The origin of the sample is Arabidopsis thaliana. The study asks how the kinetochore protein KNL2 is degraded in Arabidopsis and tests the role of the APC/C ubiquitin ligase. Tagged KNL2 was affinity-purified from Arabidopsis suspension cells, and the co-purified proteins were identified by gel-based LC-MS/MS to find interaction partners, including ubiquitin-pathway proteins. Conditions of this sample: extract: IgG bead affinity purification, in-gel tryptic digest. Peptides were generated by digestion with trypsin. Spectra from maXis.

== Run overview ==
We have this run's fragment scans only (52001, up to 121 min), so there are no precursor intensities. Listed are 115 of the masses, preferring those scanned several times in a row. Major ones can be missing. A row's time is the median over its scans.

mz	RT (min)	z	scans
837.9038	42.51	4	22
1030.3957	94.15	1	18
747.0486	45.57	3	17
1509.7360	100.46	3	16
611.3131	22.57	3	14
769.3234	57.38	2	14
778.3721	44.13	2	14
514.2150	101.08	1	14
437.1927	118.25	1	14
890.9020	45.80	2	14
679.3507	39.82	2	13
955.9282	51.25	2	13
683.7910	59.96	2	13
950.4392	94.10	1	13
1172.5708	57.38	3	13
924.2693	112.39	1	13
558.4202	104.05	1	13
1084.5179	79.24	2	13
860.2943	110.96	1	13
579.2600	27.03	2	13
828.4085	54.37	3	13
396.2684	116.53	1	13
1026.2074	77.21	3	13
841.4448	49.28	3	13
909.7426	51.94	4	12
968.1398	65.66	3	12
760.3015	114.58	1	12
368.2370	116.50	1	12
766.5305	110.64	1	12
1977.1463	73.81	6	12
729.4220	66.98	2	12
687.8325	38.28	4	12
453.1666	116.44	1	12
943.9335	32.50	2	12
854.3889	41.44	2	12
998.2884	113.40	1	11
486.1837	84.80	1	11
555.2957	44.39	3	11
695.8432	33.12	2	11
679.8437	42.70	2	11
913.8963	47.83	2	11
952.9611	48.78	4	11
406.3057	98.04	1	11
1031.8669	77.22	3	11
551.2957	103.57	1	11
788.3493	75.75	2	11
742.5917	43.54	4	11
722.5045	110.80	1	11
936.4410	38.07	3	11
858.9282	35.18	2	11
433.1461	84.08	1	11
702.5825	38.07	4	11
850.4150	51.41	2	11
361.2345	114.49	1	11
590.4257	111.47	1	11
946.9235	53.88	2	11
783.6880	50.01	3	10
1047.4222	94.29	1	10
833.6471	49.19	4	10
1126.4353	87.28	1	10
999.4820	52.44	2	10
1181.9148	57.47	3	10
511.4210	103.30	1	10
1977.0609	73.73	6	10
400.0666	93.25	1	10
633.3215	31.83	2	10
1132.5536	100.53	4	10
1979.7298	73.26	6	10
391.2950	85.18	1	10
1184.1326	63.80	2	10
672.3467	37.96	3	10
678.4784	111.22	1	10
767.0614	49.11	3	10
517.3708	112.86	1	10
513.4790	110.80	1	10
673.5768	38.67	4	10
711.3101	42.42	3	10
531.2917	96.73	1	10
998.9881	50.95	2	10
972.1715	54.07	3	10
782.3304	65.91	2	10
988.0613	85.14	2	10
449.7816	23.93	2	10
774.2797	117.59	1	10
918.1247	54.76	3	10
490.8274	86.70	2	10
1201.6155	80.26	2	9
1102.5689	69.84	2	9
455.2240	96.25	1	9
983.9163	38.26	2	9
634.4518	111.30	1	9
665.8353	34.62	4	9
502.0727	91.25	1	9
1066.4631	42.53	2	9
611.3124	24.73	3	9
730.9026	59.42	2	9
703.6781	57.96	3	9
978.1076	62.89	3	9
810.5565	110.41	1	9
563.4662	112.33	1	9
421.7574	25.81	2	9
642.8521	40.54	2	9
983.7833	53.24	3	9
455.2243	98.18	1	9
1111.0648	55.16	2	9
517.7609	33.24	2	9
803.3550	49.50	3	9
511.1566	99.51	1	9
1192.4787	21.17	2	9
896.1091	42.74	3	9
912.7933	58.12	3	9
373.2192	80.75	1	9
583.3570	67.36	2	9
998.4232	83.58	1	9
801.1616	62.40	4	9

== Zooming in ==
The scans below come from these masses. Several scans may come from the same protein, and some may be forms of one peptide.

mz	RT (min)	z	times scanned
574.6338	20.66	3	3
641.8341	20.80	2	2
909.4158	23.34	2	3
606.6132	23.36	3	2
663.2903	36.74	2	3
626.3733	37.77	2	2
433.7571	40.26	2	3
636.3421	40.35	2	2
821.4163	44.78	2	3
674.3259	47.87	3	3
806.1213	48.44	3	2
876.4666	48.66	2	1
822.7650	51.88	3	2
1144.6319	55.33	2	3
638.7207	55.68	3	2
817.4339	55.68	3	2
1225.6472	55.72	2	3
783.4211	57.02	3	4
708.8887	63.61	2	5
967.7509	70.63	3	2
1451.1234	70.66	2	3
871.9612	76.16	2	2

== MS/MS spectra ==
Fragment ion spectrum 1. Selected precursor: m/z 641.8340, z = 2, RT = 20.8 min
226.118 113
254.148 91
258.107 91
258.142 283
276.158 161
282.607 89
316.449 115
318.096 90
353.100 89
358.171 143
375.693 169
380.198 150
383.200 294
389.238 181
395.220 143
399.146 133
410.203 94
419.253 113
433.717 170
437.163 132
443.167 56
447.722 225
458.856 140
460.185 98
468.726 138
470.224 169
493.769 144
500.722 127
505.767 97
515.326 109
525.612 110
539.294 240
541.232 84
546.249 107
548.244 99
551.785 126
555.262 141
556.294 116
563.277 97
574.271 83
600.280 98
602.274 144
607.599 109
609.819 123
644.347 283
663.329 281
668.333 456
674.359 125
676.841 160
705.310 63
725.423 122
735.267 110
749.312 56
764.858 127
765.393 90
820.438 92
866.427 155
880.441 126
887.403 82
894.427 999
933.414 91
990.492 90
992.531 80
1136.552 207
Ion assignments: 276.16 y2 +EK, 389.24 y3 +I, 539.29 b5, 668.33 b6 +E, 765.39 b7 +P, 383.20 b7++, 894.43 b8 +E, 447.72 b8++, 1136.55 b10 +IE, 258.14 y2-H2O, 990.49 b9-NH3
Interpretation: PVRGEEPEIEK (good); or TRVFSSSELEK (speculative)
The fragments do not clearly separate these candidates.
From: DUF7798 domain-containing protein (At2g15860, A0A178VMJ6)

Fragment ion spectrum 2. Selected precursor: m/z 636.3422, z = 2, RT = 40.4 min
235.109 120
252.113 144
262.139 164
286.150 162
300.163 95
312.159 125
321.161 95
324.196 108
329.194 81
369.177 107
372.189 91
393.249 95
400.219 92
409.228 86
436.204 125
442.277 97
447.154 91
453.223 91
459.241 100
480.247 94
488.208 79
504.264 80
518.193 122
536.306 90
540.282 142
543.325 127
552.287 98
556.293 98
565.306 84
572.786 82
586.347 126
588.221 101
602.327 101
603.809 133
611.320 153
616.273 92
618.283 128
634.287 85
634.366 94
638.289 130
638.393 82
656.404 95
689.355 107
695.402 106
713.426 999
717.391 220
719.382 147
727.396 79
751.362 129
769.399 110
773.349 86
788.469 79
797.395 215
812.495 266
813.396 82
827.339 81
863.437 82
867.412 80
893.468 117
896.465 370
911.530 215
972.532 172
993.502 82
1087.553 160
Ion assignments: 329.19 y3 +GPR, 442.28 y4 +L, 543.33 y5 +T, 656.40 y6 +L, 713.43 y7 +G, 812.50 y8 +V, 972.53 y9 +C(+57.02), 1087.55 y10 +D, 616.27 b6, 638.39 y6-H2O
Interpretation: LADC(+57.02)VGLTLGPR (firm)
From: Chaperonin 60 subunit alpha 1, chloroplastic (CPN60A1, P21238)

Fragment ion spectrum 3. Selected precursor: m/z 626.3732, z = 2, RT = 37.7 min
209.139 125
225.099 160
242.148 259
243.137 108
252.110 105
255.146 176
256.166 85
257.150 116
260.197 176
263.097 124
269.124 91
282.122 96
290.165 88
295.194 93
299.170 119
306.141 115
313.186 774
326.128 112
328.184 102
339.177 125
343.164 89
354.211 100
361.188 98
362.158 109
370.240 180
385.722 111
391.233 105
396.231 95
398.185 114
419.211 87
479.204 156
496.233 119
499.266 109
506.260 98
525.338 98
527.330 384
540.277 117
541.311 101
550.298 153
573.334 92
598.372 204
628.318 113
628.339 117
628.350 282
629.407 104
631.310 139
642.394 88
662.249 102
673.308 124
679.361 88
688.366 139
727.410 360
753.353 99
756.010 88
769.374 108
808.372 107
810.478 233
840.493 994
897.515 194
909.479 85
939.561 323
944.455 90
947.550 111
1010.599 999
Ion assignments: 527.33 y5, 598.37 y6 +A, 727.41 y7 +E, 840.49 y8 +I, 939.56 y9 +V, 1010.60 y10 +A, 242.15 b2 +IQ, 313.19 b3 +A, 525.34 b5 +VI, 255.15 y2-NH3, 354.21 y3-NH3, 256.17 int(GVV), 299.17 int(QAV)
Interpretation: IQAVIEAGVVPR (firm)
From: Importin subunit alpha-3 (IMPA3, O04294)

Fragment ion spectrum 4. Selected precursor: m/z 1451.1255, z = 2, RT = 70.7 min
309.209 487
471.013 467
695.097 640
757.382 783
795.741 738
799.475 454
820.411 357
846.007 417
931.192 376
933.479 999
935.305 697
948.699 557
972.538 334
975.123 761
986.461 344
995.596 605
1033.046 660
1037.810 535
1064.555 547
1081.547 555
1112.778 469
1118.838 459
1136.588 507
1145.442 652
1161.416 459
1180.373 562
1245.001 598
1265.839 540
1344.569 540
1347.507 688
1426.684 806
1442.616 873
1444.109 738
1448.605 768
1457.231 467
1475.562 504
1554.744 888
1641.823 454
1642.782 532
Ion assignments: 1145.44 y9, 1347.51 y11 +SD, 1475.56 y12 +Q, 1426.68 b13, 1554.74 b14 +Q, 1442.62 prec-NH3++
Interpretation: DVAEGWELVENLAQSDGNYNEDYDR (tentative)
From: F2J6.11 protein (F2J6.11, Q9MA70) (or a close relative), if the peptide is right

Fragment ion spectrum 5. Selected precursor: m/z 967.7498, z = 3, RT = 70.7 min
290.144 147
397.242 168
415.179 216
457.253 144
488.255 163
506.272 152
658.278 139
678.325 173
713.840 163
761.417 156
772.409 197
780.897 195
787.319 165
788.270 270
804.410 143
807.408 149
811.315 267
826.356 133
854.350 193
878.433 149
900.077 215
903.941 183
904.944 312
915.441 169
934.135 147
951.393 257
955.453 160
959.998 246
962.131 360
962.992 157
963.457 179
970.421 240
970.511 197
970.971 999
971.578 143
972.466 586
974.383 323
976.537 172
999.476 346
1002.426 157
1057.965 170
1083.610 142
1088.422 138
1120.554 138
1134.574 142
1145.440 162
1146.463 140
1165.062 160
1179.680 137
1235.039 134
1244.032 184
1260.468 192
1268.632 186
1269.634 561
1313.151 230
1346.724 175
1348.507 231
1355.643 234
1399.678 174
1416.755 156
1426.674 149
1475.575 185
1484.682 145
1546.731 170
Ion assignments: 290.14 y2 +DR, 811.32 y6, 974.38 y7 +Y, 1088.42 y8 +N, 1145.44 y9 +G, 1260.47 y10 +D, 1057.97 y18++, 1244.03 y21++ +GWE, 415.18 b4, 658.28 b6 +GW, 787.32 b7 +E, 999.48 b9 +LV, 1355.64 b12 +ENL, 1426.67 b13 +A
Interpretation: DVAEGWELVENLAQSDGNYNEDYDR (firm)
From: F2J6.11 protein (F2J6.11, Q9MA70) (or a close relative)

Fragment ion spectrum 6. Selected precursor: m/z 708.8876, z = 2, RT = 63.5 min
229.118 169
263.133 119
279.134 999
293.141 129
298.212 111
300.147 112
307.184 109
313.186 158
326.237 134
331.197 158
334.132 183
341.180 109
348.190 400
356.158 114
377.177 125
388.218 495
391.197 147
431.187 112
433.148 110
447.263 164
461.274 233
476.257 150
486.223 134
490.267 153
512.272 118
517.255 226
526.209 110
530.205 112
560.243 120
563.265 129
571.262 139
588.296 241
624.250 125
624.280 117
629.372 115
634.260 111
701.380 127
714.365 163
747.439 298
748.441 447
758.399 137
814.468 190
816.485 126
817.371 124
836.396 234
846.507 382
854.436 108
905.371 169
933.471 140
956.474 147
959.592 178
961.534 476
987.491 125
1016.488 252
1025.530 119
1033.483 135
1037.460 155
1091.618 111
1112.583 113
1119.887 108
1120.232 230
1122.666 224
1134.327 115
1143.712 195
Ion assignments: 331.20 y3 +PSK, 388.22 y4 +G, 517.26 y5 +E, 588.30 y6 +A, 701.38 y7 +I, 814.47 y8 +L, 961.53 y9 +F, 229.12 b2 +DL, 313.19 y3-H2O, 298.21 int(LIA)
Interpretation: DLVQFLIAEGPSK (firm)
From: Probable E3 ubiquitin-protein ligase ARI7 (ARI7, Q84RR0)

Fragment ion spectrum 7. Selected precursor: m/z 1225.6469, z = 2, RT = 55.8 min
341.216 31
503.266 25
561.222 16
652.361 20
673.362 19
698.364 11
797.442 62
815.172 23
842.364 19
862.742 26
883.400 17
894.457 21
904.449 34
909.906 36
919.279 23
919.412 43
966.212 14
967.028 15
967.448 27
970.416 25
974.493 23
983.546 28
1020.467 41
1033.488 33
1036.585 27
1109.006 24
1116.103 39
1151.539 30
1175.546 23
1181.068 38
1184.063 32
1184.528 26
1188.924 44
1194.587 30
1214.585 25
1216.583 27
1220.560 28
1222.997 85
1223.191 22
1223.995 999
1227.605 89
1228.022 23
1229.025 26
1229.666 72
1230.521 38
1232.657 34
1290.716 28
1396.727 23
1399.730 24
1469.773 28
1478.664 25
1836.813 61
Ion assignments: 503.27 y5, 673.36 y7 +AV, 1396.73 y15, 698.36 b7, 797.44 b8 +V, 983.55 b10 +SV, 1036.59 b11-H2O
Interpretation: VVDPSSIVSVAPVGGENVAAVAPGMK (tentative)
From: H15 domain-containing protein (C24_LOCUS13037, A0A5S9XER3), if the peptide is right

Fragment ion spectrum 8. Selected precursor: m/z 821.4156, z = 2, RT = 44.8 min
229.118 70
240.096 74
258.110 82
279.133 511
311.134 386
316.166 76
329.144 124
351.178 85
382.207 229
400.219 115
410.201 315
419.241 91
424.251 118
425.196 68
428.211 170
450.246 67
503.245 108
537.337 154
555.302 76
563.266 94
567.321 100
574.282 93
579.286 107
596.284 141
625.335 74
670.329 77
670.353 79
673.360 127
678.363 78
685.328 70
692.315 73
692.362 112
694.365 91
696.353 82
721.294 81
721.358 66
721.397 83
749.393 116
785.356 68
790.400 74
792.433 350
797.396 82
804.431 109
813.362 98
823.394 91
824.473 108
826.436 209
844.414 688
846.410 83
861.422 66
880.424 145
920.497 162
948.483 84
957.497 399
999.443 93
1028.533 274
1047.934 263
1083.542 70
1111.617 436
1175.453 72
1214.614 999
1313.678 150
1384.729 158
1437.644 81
Ion assignments: 503.25 y5, 574.28 y6 +A, 844.41 y9 +GNV, 957.50 y10 +L, 1028.53 y11 +A, 1214.61 y12 +W, 1313.68 y13 +V, 1384.73 y14 +A, 258.11 b2 +EQ, 329.14 b3 +A, 428.21 b4 +V, 685.33 b6 +WA, 240.10 b2-H2O, 311.13 b3-H2O, 410.20 b4-H2O, 596.28 b5-H2O, 400.22 a4
Interpretation: EQAVWALGNVAGDSPK (firm)
From: Importin subunit alpha-3 (IMPA3, O04294) (or a close relative)

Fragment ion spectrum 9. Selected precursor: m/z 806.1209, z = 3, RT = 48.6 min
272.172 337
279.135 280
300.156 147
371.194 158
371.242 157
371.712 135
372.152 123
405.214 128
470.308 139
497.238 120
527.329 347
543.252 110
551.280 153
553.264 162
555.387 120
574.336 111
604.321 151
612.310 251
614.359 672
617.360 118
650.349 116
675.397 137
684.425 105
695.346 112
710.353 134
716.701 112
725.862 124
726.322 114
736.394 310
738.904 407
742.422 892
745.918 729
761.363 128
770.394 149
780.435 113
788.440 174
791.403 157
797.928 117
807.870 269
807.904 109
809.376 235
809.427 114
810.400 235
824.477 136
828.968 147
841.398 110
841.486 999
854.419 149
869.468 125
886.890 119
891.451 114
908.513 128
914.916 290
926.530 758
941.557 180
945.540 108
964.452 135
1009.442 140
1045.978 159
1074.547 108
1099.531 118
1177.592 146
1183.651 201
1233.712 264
Ion assignments: 272.17 y2 +PR, 371.24 y3 +V, 470.31 y4 +V, 527.33 y5 +G, 614.36 y6 +S, 742.42 y7 +Q, 371.71 y7++, 841.49 y8 +V, 1183.65 y11 +NEV, 745.92 y14++ +PPI, 555.39 b5, 684.43 b6 +E, 926.53 b8 +QN, 1233.71 b11 +PPI, 617.36 b11++, 738.90 b13++ +NE, 788.44 b14++ +V, 908.51 b8-H2O, 828.97 b15-H2O++, 371.19 int(IEQ), 372.15 int(EQN), 551.28 int(PPINE), 650.35 int(PPINEV)
Interpretation: KLLSIEQNPPINEVVQSGVVPR (firm)
From: Importin subunit alpha-3 (IMPA3, O04294)

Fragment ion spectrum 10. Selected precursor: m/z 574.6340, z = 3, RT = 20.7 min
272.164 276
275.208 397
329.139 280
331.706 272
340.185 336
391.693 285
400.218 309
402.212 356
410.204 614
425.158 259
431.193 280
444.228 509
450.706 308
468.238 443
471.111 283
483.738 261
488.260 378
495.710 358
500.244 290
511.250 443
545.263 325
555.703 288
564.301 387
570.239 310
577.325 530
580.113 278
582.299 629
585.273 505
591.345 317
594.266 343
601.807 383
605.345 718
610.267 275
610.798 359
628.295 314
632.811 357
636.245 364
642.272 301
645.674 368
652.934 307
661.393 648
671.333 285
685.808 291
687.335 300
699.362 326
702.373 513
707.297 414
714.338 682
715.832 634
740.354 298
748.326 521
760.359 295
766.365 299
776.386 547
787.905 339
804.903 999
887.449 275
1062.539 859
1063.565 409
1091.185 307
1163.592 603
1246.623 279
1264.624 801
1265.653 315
Ion assignments: 275.21 y2 +KK, 661.39 y6, 1062.54 y10, 1163.59 y11 +T, 582.30 y11++, 1264.62 y12 +T, 632.81 y12++, 776.39 y15++ +TSV, 804.90 y16++ +G, 272.16 b3 +IGT, 887.45 y8-NH3, 444.23 y8-NH3++, 1246.62 y12-H2O, 699.36 b8-H2O
Interpretation: IGTSVTTGTQDSGELKK (firm)
From: H15 domain-containing protein (C24_LOCUS13037, A0A5S9XER3)

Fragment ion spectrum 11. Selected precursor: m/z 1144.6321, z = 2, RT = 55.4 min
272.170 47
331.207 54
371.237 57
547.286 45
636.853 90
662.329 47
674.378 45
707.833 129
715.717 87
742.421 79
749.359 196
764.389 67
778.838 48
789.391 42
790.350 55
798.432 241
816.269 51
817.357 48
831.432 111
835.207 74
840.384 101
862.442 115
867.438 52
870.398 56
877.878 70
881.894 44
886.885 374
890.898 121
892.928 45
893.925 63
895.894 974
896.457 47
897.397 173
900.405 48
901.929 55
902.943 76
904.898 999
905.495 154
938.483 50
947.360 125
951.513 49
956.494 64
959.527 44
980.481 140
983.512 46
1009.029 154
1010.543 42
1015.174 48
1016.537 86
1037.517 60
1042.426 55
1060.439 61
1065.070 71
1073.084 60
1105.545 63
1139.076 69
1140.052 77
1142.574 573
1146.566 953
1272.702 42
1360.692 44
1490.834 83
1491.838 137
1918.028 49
Against scan 9, the neutral mass is about 128.09 Da lighter. Recurring here: that scan's y2, y3 and y7. Shifted by that mass: scan 9's b8 to 798.43 (b7 here).
Ion assignments: 272.17 y2 +PR, 371.24 y3 +V, 742.42 y7, 1490.83 y14, 798.43 b7, 1918.03 b18, 1491.84 y14 isotope
Interpretation: LLSIEQNPPINEVVQSGVVPR (tentative)
From: Importin subunit alpha-3 (IMPA3, O04294), if the peptide is right

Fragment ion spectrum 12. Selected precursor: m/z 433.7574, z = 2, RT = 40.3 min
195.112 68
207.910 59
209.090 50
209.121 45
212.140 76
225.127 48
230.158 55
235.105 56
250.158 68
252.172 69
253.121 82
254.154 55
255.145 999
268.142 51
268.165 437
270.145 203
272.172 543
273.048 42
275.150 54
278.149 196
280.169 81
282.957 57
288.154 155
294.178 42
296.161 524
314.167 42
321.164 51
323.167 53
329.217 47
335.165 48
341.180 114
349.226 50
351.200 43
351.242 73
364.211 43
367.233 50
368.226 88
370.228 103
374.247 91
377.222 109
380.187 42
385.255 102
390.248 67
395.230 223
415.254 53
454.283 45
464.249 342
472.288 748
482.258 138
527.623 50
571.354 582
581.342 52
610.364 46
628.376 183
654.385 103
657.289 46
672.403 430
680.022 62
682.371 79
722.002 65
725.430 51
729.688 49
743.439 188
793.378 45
Ion assignments: nothing assigned
Interpretation: no reliable match

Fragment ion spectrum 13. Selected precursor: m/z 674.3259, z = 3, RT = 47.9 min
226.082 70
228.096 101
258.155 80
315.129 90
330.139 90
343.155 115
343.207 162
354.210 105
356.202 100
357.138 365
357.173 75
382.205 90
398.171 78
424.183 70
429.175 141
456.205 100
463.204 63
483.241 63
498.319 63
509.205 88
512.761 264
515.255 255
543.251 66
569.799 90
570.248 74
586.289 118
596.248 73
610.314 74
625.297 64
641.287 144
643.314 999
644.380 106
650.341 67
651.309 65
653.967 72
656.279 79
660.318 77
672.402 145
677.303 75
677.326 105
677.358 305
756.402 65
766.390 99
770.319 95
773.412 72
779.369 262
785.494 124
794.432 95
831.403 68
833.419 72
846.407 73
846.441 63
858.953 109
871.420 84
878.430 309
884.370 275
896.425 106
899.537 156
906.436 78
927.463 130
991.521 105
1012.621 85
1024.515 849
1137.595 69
Ion assignments: 343.21 y3 +APR, 515.26 y5 +GD, 586.29 y6 +A, 643.31 y7 +G, 756.40 y8 +I, 927.46 y10 +GN, 1024.52 y11 +P, 512.76 y11++, 1137.60 y12 +L, 228.10 b2 +(+42.01)-AN, 357.14 b3 +E, 456.21 b4 +V, 570.25 b5 +N, 641.29 b6 +A, 884.37 b8 +NE, 625.30 y7-H2O, 315.13 int(ANE), 357.17 int(NEL), 382.21 int(LPGN)
Interpretation: (+42.01)-ANEVNANELPGNIGAGDAPR (firm)
From: F2J6.11 protein (F2J6.11, Q9MA70)

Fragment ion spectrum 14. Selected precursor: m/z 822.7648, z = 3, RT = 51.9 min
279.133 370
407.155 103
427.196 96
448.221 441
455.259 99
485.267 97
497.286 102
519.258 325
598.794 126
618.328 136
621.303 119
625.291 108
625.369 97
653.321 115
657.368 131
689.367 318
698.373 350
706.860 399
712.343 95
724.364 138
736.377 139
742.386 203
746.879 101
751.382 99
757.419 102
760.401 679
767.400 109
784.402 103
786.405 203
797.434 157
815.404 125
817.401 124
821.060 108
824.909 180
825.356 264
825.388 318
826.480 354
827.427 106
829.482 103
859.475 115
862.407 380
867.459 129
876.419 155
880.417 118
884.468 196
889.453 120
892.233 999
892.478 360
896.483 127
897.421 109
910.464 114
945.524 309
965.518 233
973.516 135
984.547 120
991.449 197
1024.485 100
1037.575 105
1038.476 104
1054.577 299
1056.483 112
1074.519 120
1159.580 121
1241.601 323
Ion assignments: 448.22 y4, 519.26 y5 +A, 618.33 y6 +V, 689.37 y7 +A, 760.40 y8 +A, 859.48 y9 +V, 973.52 y10 +N, 1159.58 y12 +GE, 706.86 y15++ +PVG, 742.39 y16++ +A, 698.37 b7, 797.43 b8 +V, 884.47 b9 +S, 1054.58 b11 +VA, 455.26 y5-CH4SO, 625.37 y7-CH4SO, 965.52 b10-H2O
Interpretation: VVDPSSIVSVAPVGGENVAAVAPGM(+15.99)K (firm)
From: H15 domain-containing protein (C24_LOCUS13037, A0A5S9XER3)

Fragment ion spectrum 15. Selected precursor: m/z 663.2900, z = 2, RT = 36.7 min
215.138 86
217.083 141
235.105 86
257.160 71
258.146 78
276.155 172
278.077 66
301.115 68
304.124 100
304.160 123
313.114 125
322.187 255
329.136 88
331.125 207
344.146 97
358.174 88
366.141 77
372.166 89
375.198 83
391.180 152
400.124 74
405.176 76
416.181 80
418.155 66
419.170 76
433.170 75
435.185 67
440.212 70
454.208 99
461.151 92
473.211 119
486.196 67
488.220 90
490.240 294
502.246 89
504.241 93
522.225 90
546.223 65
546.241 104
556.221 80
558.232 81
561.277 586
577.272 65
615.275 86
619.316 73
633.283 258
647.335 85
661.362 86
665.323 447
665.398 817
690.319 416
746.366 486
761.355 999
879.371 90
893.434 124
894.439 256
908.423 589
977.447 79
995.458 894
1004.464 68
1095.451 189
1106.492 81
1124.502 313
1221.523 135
Ion assignments: 304.16 y2 +ER, 490.24 y3 +W, 561.28 y4 +A, 690.32 y5 +E, 761.36 y6 +A, 908.42 y7 +F, 995.46 y8 +S, 1124.50 y9 +E, 331.13 b3 +NSE, 418.16 b4 +S, 473.21 y3-NH3, 977.45 y8-H2O, 1106.49 y9-H2O, 313.11 b3-H2O, 217.08 int(SE), 235.11 int(SF), 435.19 int(ESFA)
Interpretation: NSESFAEAWER (firm)
From: F2J6.11 protein (F2J6.11, Q9MA70)

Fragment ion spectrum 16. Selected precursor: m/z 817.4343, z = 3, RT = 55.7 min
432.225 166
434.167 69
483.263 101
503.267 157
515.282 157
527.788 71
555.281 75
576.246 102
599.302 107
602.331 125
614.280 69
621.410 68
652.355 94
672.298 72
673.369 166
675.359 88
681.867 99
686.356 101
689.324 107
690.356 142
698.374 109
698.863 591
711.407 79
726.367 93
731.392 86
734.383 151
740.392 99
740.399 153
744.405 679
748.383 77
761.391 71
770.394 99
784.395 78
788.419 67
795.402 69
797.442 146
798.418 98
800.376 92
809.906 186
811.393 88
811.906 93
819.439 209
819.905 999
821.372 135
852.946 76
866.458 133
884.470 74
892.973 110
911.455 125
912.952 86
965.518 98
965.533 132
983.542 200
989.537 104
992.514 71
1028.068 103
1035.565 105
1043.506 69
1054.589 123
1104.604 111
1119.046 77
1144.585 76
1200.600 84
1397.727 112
Relative to scan 14, this peptide measures about 15.99 Da lighter. Recurring here: scan 14's b7, b8 and b9. Moved by the same mass: scan 14's y4 to 432.23, y5 to 503.27, y6 to 602.33, y7 to 673.37, y8 to 744.41.
Ion assignments: 432.23 y4, 503.27 y5 +A, 602.33 y6 +V, 673.37 y7 +A, 744.41 y8 +A, 1200.60 y13, 698.86 y15++ +PV, 734.38 y16++ +A, 698.37 b7, 797.44 b8 +V, 884.47 b9 +S, 983.54 b10 +V, 690.36 y15-NH3++, 866.46 b9-H2O, 965.53 b10-H2O
Interpretation: VVDPSSIVSVAPVGGENVAAVAPGMK (good)
From: H15 domain-containing protein (C24_LOCUS13037, A0A5S9XER3)

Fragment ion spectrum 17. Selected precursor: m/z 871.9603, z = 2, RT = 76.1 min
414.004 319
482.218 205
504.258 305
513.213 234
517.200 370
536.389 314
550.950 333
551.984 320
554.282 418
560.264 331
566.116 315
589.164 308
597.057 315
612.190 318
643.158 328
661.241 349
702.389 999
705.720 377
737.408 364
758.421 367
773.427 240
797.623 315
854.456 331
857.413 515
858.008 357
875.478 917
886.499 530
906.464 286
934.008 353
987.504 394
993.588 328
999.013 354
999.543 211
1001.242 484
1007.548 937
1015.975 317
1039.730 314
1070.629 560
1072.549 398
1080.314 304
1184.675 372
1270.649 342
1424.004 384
Ion assignments: 702.39 y7, 773.43 y8 +A, 1070.63 y11 +ALI, 1184.68 y12 +N, 857.41 b8
Interpretation: DVASWNALIAGLVSGNR (good)
From: Pentatricopeptide repeat-containing protein At1g34160 (PCMP-H68, Q9FX24)

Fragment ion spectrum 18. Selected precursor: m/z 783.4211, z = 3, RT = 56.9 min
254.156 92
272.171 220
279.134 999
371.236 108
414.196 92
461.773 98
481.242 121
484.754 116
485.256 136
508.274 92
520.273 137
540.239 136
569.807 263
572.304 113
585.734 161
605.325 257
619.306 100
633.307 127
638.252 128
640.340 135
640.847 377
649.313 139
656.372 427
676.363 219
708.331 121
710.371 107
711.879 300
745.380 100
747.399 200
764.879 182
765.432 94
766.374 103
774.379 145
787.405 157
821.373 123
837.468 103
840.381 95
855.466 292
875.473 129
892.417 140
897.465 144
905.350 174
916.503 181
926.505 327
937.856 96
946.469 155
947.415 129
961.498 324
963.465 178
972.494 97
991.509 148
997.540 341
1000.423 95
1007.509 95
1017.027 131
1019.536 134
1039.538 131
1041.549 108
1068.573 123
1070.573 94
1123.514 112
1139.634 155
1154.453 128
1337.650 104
Ion assignments: 272.17 y2 +PR, 371.24 y3 +V, 656.37 y6 +GLD, 855.47 y8 +AQ, 926.51 y9 +A, 997.54 y10 +A, 1068.57 y11 +A, 916.50 y20++, 1039.54 b12, 414.20 int(QGLD)
Interpretation: IAGSSTPPASVAVAAAAAAQGLDVPR (good)
From: H15 domain-containing protein (C24_LOCUS13037, A0A5S9XER3)

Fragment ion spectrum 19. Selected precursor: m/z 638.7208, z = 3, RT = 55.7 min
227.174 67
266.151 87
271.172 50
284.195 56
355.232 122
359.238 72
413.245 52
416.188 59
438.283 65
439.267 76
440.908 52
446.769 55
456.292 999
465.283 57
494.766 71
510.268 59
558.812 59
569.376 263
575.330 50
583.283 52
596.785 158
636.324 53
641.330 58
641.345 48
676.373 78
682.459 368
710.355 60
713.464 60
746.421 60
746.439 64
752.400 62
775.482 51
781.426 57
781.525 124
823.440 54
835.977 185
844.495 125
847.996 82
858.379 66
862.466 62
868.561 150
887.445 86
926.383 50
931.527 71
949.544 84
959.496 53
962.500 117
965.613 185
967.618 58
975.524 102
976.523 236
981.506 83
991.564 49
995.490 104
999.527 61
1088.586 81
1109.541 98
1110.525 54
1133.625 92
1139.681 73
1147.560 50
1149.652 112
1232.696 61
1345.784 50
Ion assignments: 359.24 y3 +ALR, 456.29 y4 +P, 569.38 y5 +I, 682.46 y6 +L, 781.53 y7 +V, 868.56 y8 +S, 965.61 y9 +P, 1139.68 y11 +SS, 844.50 y16++, 227.17 b2 +LI, 355.23 b3 +Q, 775.48 b7, 949.54 b9 +SS, 1133.63 b11 +PS, 1232.70 b12 +V, 1345.78 b13 +L, 438.28 y4-H2O, 439.27 y4-NH3, 835.98 y16-NH3++, 931.53 b9-H2O, 284.20 int(LLG)
Interpretation: LIQLLGHSSPSVLIPALR (firm)
From: Importin subunit alpha-3 (IMPA3, O04294)

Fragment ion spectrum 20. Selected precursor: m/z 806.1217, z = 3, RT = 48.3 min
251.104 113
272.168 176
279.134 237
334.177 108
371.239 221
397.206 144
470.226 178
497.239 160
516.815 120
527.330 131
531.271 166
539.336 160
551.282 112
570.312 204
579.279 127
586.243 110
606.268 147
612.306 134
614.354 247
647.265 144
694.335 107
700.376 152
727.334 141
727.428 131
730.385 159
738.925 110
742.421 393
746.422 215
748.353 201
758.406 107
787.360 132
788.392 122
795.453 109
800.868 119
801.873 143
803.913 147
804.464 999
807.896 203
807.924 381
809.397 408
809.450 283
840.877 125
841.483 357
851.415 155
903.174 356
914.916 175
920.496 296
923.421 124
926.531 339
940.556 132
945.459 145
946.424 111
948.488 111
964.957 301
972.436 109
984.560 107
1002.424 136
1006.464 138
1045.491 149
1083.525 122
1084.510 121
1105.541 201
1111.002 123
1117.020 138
The same precursor as scan 9 and at about the same time. The peaks in common include scan 9's b8, y2, y3, y5, y6, y7 and y8.
Ion assignments: 272.17 y2 +PR, 371.24 y3 +V, 527.33 y5 +GV, 614.35 y6 +S, 742.42 y7 +Q, 841.48 y8 +V, 940.56 y9 +V, 926.53 b8, 795.45 b7-NH3, 730.39 b13-NH3++
Interpretation: KLLSIEQNPPINEVVQSGVVPR (good)
From: Importin subunit alpha-3 (IMPA3, O04294)

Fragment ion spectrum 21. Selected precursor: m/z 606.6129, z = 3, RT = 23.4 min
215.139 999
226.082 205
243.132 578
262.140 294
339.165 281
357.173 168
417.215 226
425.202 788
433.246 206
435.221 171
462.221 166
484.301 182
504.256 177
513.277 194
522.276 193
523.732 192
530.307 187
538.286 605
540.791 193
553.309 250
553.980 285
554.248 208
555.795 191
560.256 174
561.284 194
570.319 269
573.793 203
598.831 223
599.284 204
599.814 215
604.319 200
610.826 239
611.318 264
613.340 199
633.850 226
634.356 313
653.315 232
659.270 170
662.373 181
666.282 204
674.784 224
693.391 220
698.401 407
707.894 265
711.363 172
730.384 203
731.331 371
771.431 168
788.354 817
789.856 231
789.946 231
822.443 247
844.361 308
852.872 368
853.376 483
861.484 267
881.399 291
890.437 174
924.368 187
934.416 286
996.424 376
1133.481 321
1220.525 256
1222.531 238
Ion assignments: 262.14 y2 +DK, 425.20 y3 +Y, 538.29 y4 +I, 653.32 y5 +D, 881.40 y7 +NN, 996.42 y8 +D, 1133.48 y9 +H, 1220.53 y10 +S, 674.78 y11++ +Q, 731.33 y12++ +L, 788.35 y13++ +N, 852.87 y14++ +E, 243.13 b2 +IE, 357.17 b3 +N, 666.28 y11-NH3++, 844.36 y14-NH3++, 339.17 b3-H2O, 215.14 a2, 853.38 y14++ isotope
Interpretation: IENLQSHDNNDIYDK (firm)
From: Importin subunit alpha-3 (IMPA3, O04294)

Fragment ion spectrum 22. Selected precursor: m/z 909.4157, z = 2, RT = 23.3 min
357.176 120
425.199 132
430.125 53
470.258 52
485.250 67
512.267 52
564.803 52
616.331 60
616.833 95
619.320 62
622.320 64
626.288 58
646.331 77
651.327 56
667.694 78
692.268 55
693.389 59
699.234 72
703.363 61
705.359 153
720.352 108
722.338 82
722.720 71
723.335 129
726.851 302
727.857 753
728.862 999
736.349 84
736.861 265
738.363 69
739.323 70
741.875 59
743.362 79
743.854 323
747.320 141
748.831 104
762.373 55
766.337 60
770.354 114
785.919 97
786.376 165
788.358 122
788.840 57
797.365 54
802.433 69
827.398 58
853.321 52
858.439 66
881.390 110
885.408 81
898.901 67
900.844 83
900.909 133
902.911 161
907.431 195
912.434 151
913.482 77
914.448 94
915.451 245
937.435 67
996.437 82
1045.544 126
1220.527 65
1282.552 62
Same neutral mass as scan 21, in a different charge state and at about the same time. Recurring here: that scan's b3, y3, y7, y8, y10 and y13++.
Ion assignments: 425.20 y3 +YDK, 881.39 y7, 996.44 y8 +D, 1220.53 y10 +SH, 788.36 y13++ +NLQ, 357.18 b3 +IEN, 470.26 b4 +L, 937.44 b8, 722.34 y12-H2O++, 770.35 b13-NH3++, 900.91 prec-NH3++
Interpretation: IENLQSHDNNDIYDK (good)
From: Importin subunit alpha-3 (IMPA3, O04294)

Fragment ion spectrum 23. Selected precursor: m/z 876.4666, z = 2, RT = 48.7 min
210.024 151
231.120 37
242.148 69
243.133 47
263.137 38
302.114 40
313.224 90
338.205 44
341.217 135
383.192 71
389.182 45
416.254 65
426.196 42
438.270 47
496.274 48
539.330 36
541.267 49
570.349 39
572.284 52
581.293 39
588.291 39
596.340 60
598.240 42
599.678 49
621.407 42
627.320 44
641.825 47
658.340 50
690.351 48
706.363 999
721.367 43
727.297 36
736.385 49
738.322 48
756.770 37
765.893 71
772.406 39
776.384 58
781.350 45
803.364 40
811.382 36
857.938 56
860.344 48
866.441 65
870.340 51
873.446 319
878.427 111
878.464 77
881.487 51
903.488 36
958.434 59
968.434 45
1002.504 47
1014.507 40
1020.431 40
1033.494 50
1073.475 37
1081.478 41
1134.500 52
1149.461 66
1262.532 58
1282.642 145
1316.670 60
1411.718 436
Ion assignments: nothing assigned
Interpretation: no peptide assigned

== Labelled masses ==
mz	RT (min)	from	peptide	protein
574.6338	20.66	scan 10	IGTSVTTGTQDSGELKK	H15 domain-containing protein (A0A5S9XER3)
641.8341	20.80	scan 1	PVRGEEPEIEK	DUF7798 domain-containing protein (A0A178VMJ6)
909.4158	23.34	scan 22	IENLQSHDNNDIYDK	IMPA3
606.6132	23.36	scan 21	IENLQSHDNNDIYDK	IMPA3
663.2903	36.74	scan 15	NSESFAEAWER	F2J6.11
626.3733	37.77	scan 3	IQAVIEAGVVPR	IMPA3
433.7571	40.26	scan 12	not assigned	-
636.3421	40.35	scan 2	LADC(+57.02)VGLTLGPR	CPN60A1
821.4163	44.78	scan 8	EQAVWALGNVAGDSPK	IMPA3 (or a close relative)
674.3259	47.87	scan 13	(+42.01)-ANEVNANELPGNIGAGDAPR	F2J6.11
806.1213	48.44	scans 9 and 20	KLLSIEQNPPINEVVQSGVVPR	IMPA3
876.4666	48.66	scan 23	not assigned	-
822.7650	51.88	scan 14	VVDPSSIVSVAPVGGENVAAVAPGM(+15.99)K	H15 domain-containing protein (A0A5S9XER3)
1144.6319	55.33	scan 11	LLSIEQNPPINEVVQSGVVPR (uncertain)	IMPA3, if the peptide is right
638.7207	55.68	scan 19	LIQLLGHSSPSVLIPALR	IMPA3
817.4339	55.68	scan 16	VVDPSSIVSVAPVGGENVAAVAPGMK	H15 domain-containing protein (A0A5S9XER3)
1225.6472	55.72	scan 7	VVDPSSIVSVAPVGGENVAAVAPGMK (uncertain)	H15 domain-containing protein (A0A5S9XER3), if the peptide is right
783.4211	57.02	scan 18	IAGSSTPPASVAVAAAAAAQGLDVPR	H15 domain-containing protein (A0A5S9XER3)
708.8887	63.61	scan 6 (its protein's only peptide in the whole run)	DLVQFLIAEGPSK	ARI7 (rests on one peptide)
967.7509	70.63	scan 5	DVAEGWELVENLAQSDGNYNEDYDR	F2J6.11 (or a close relative)
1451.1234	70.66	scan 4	DVAEGWELVENLAQSDGNYNEDYDR (uncertain)	F2J6.11 (or a close relative), if the peptide is right
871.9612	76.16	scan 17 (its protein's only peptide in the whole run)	DVASWNALIAGLVSGNR	PCMP-H68 (rests on one peptide)

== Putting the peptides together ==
- Scans 3, 8, 9, 19, 20, 21 and 22: 5 peptides of Importin subunit alpha-3 (IMPA3, O04294). These scans cover residues 101-122, 179-194, 280-309 and 474-488 of its 531 residues. 1 of the peptides could also come from a close relative. Scan 11 may belong here too.
- Scans 5, 13 and 15: 3 peptides of F2J6.11 protein (F2J6.11, Q9MA70). These scans cover residues 38-57, 181-191 and 237-261 of its 823 residues. 1 of the peptides could also come from a close relative. Scan 4 may belong here too.
- Scans 10, 14, 16 and 18: 3 peptides of H15 domain-containing protein (C24_LOCUS13037, A0A5S9XER3). These scans cover residues 131-156, 306-331 and 365-381 of its 480 residues. Scan 7 may belong here too.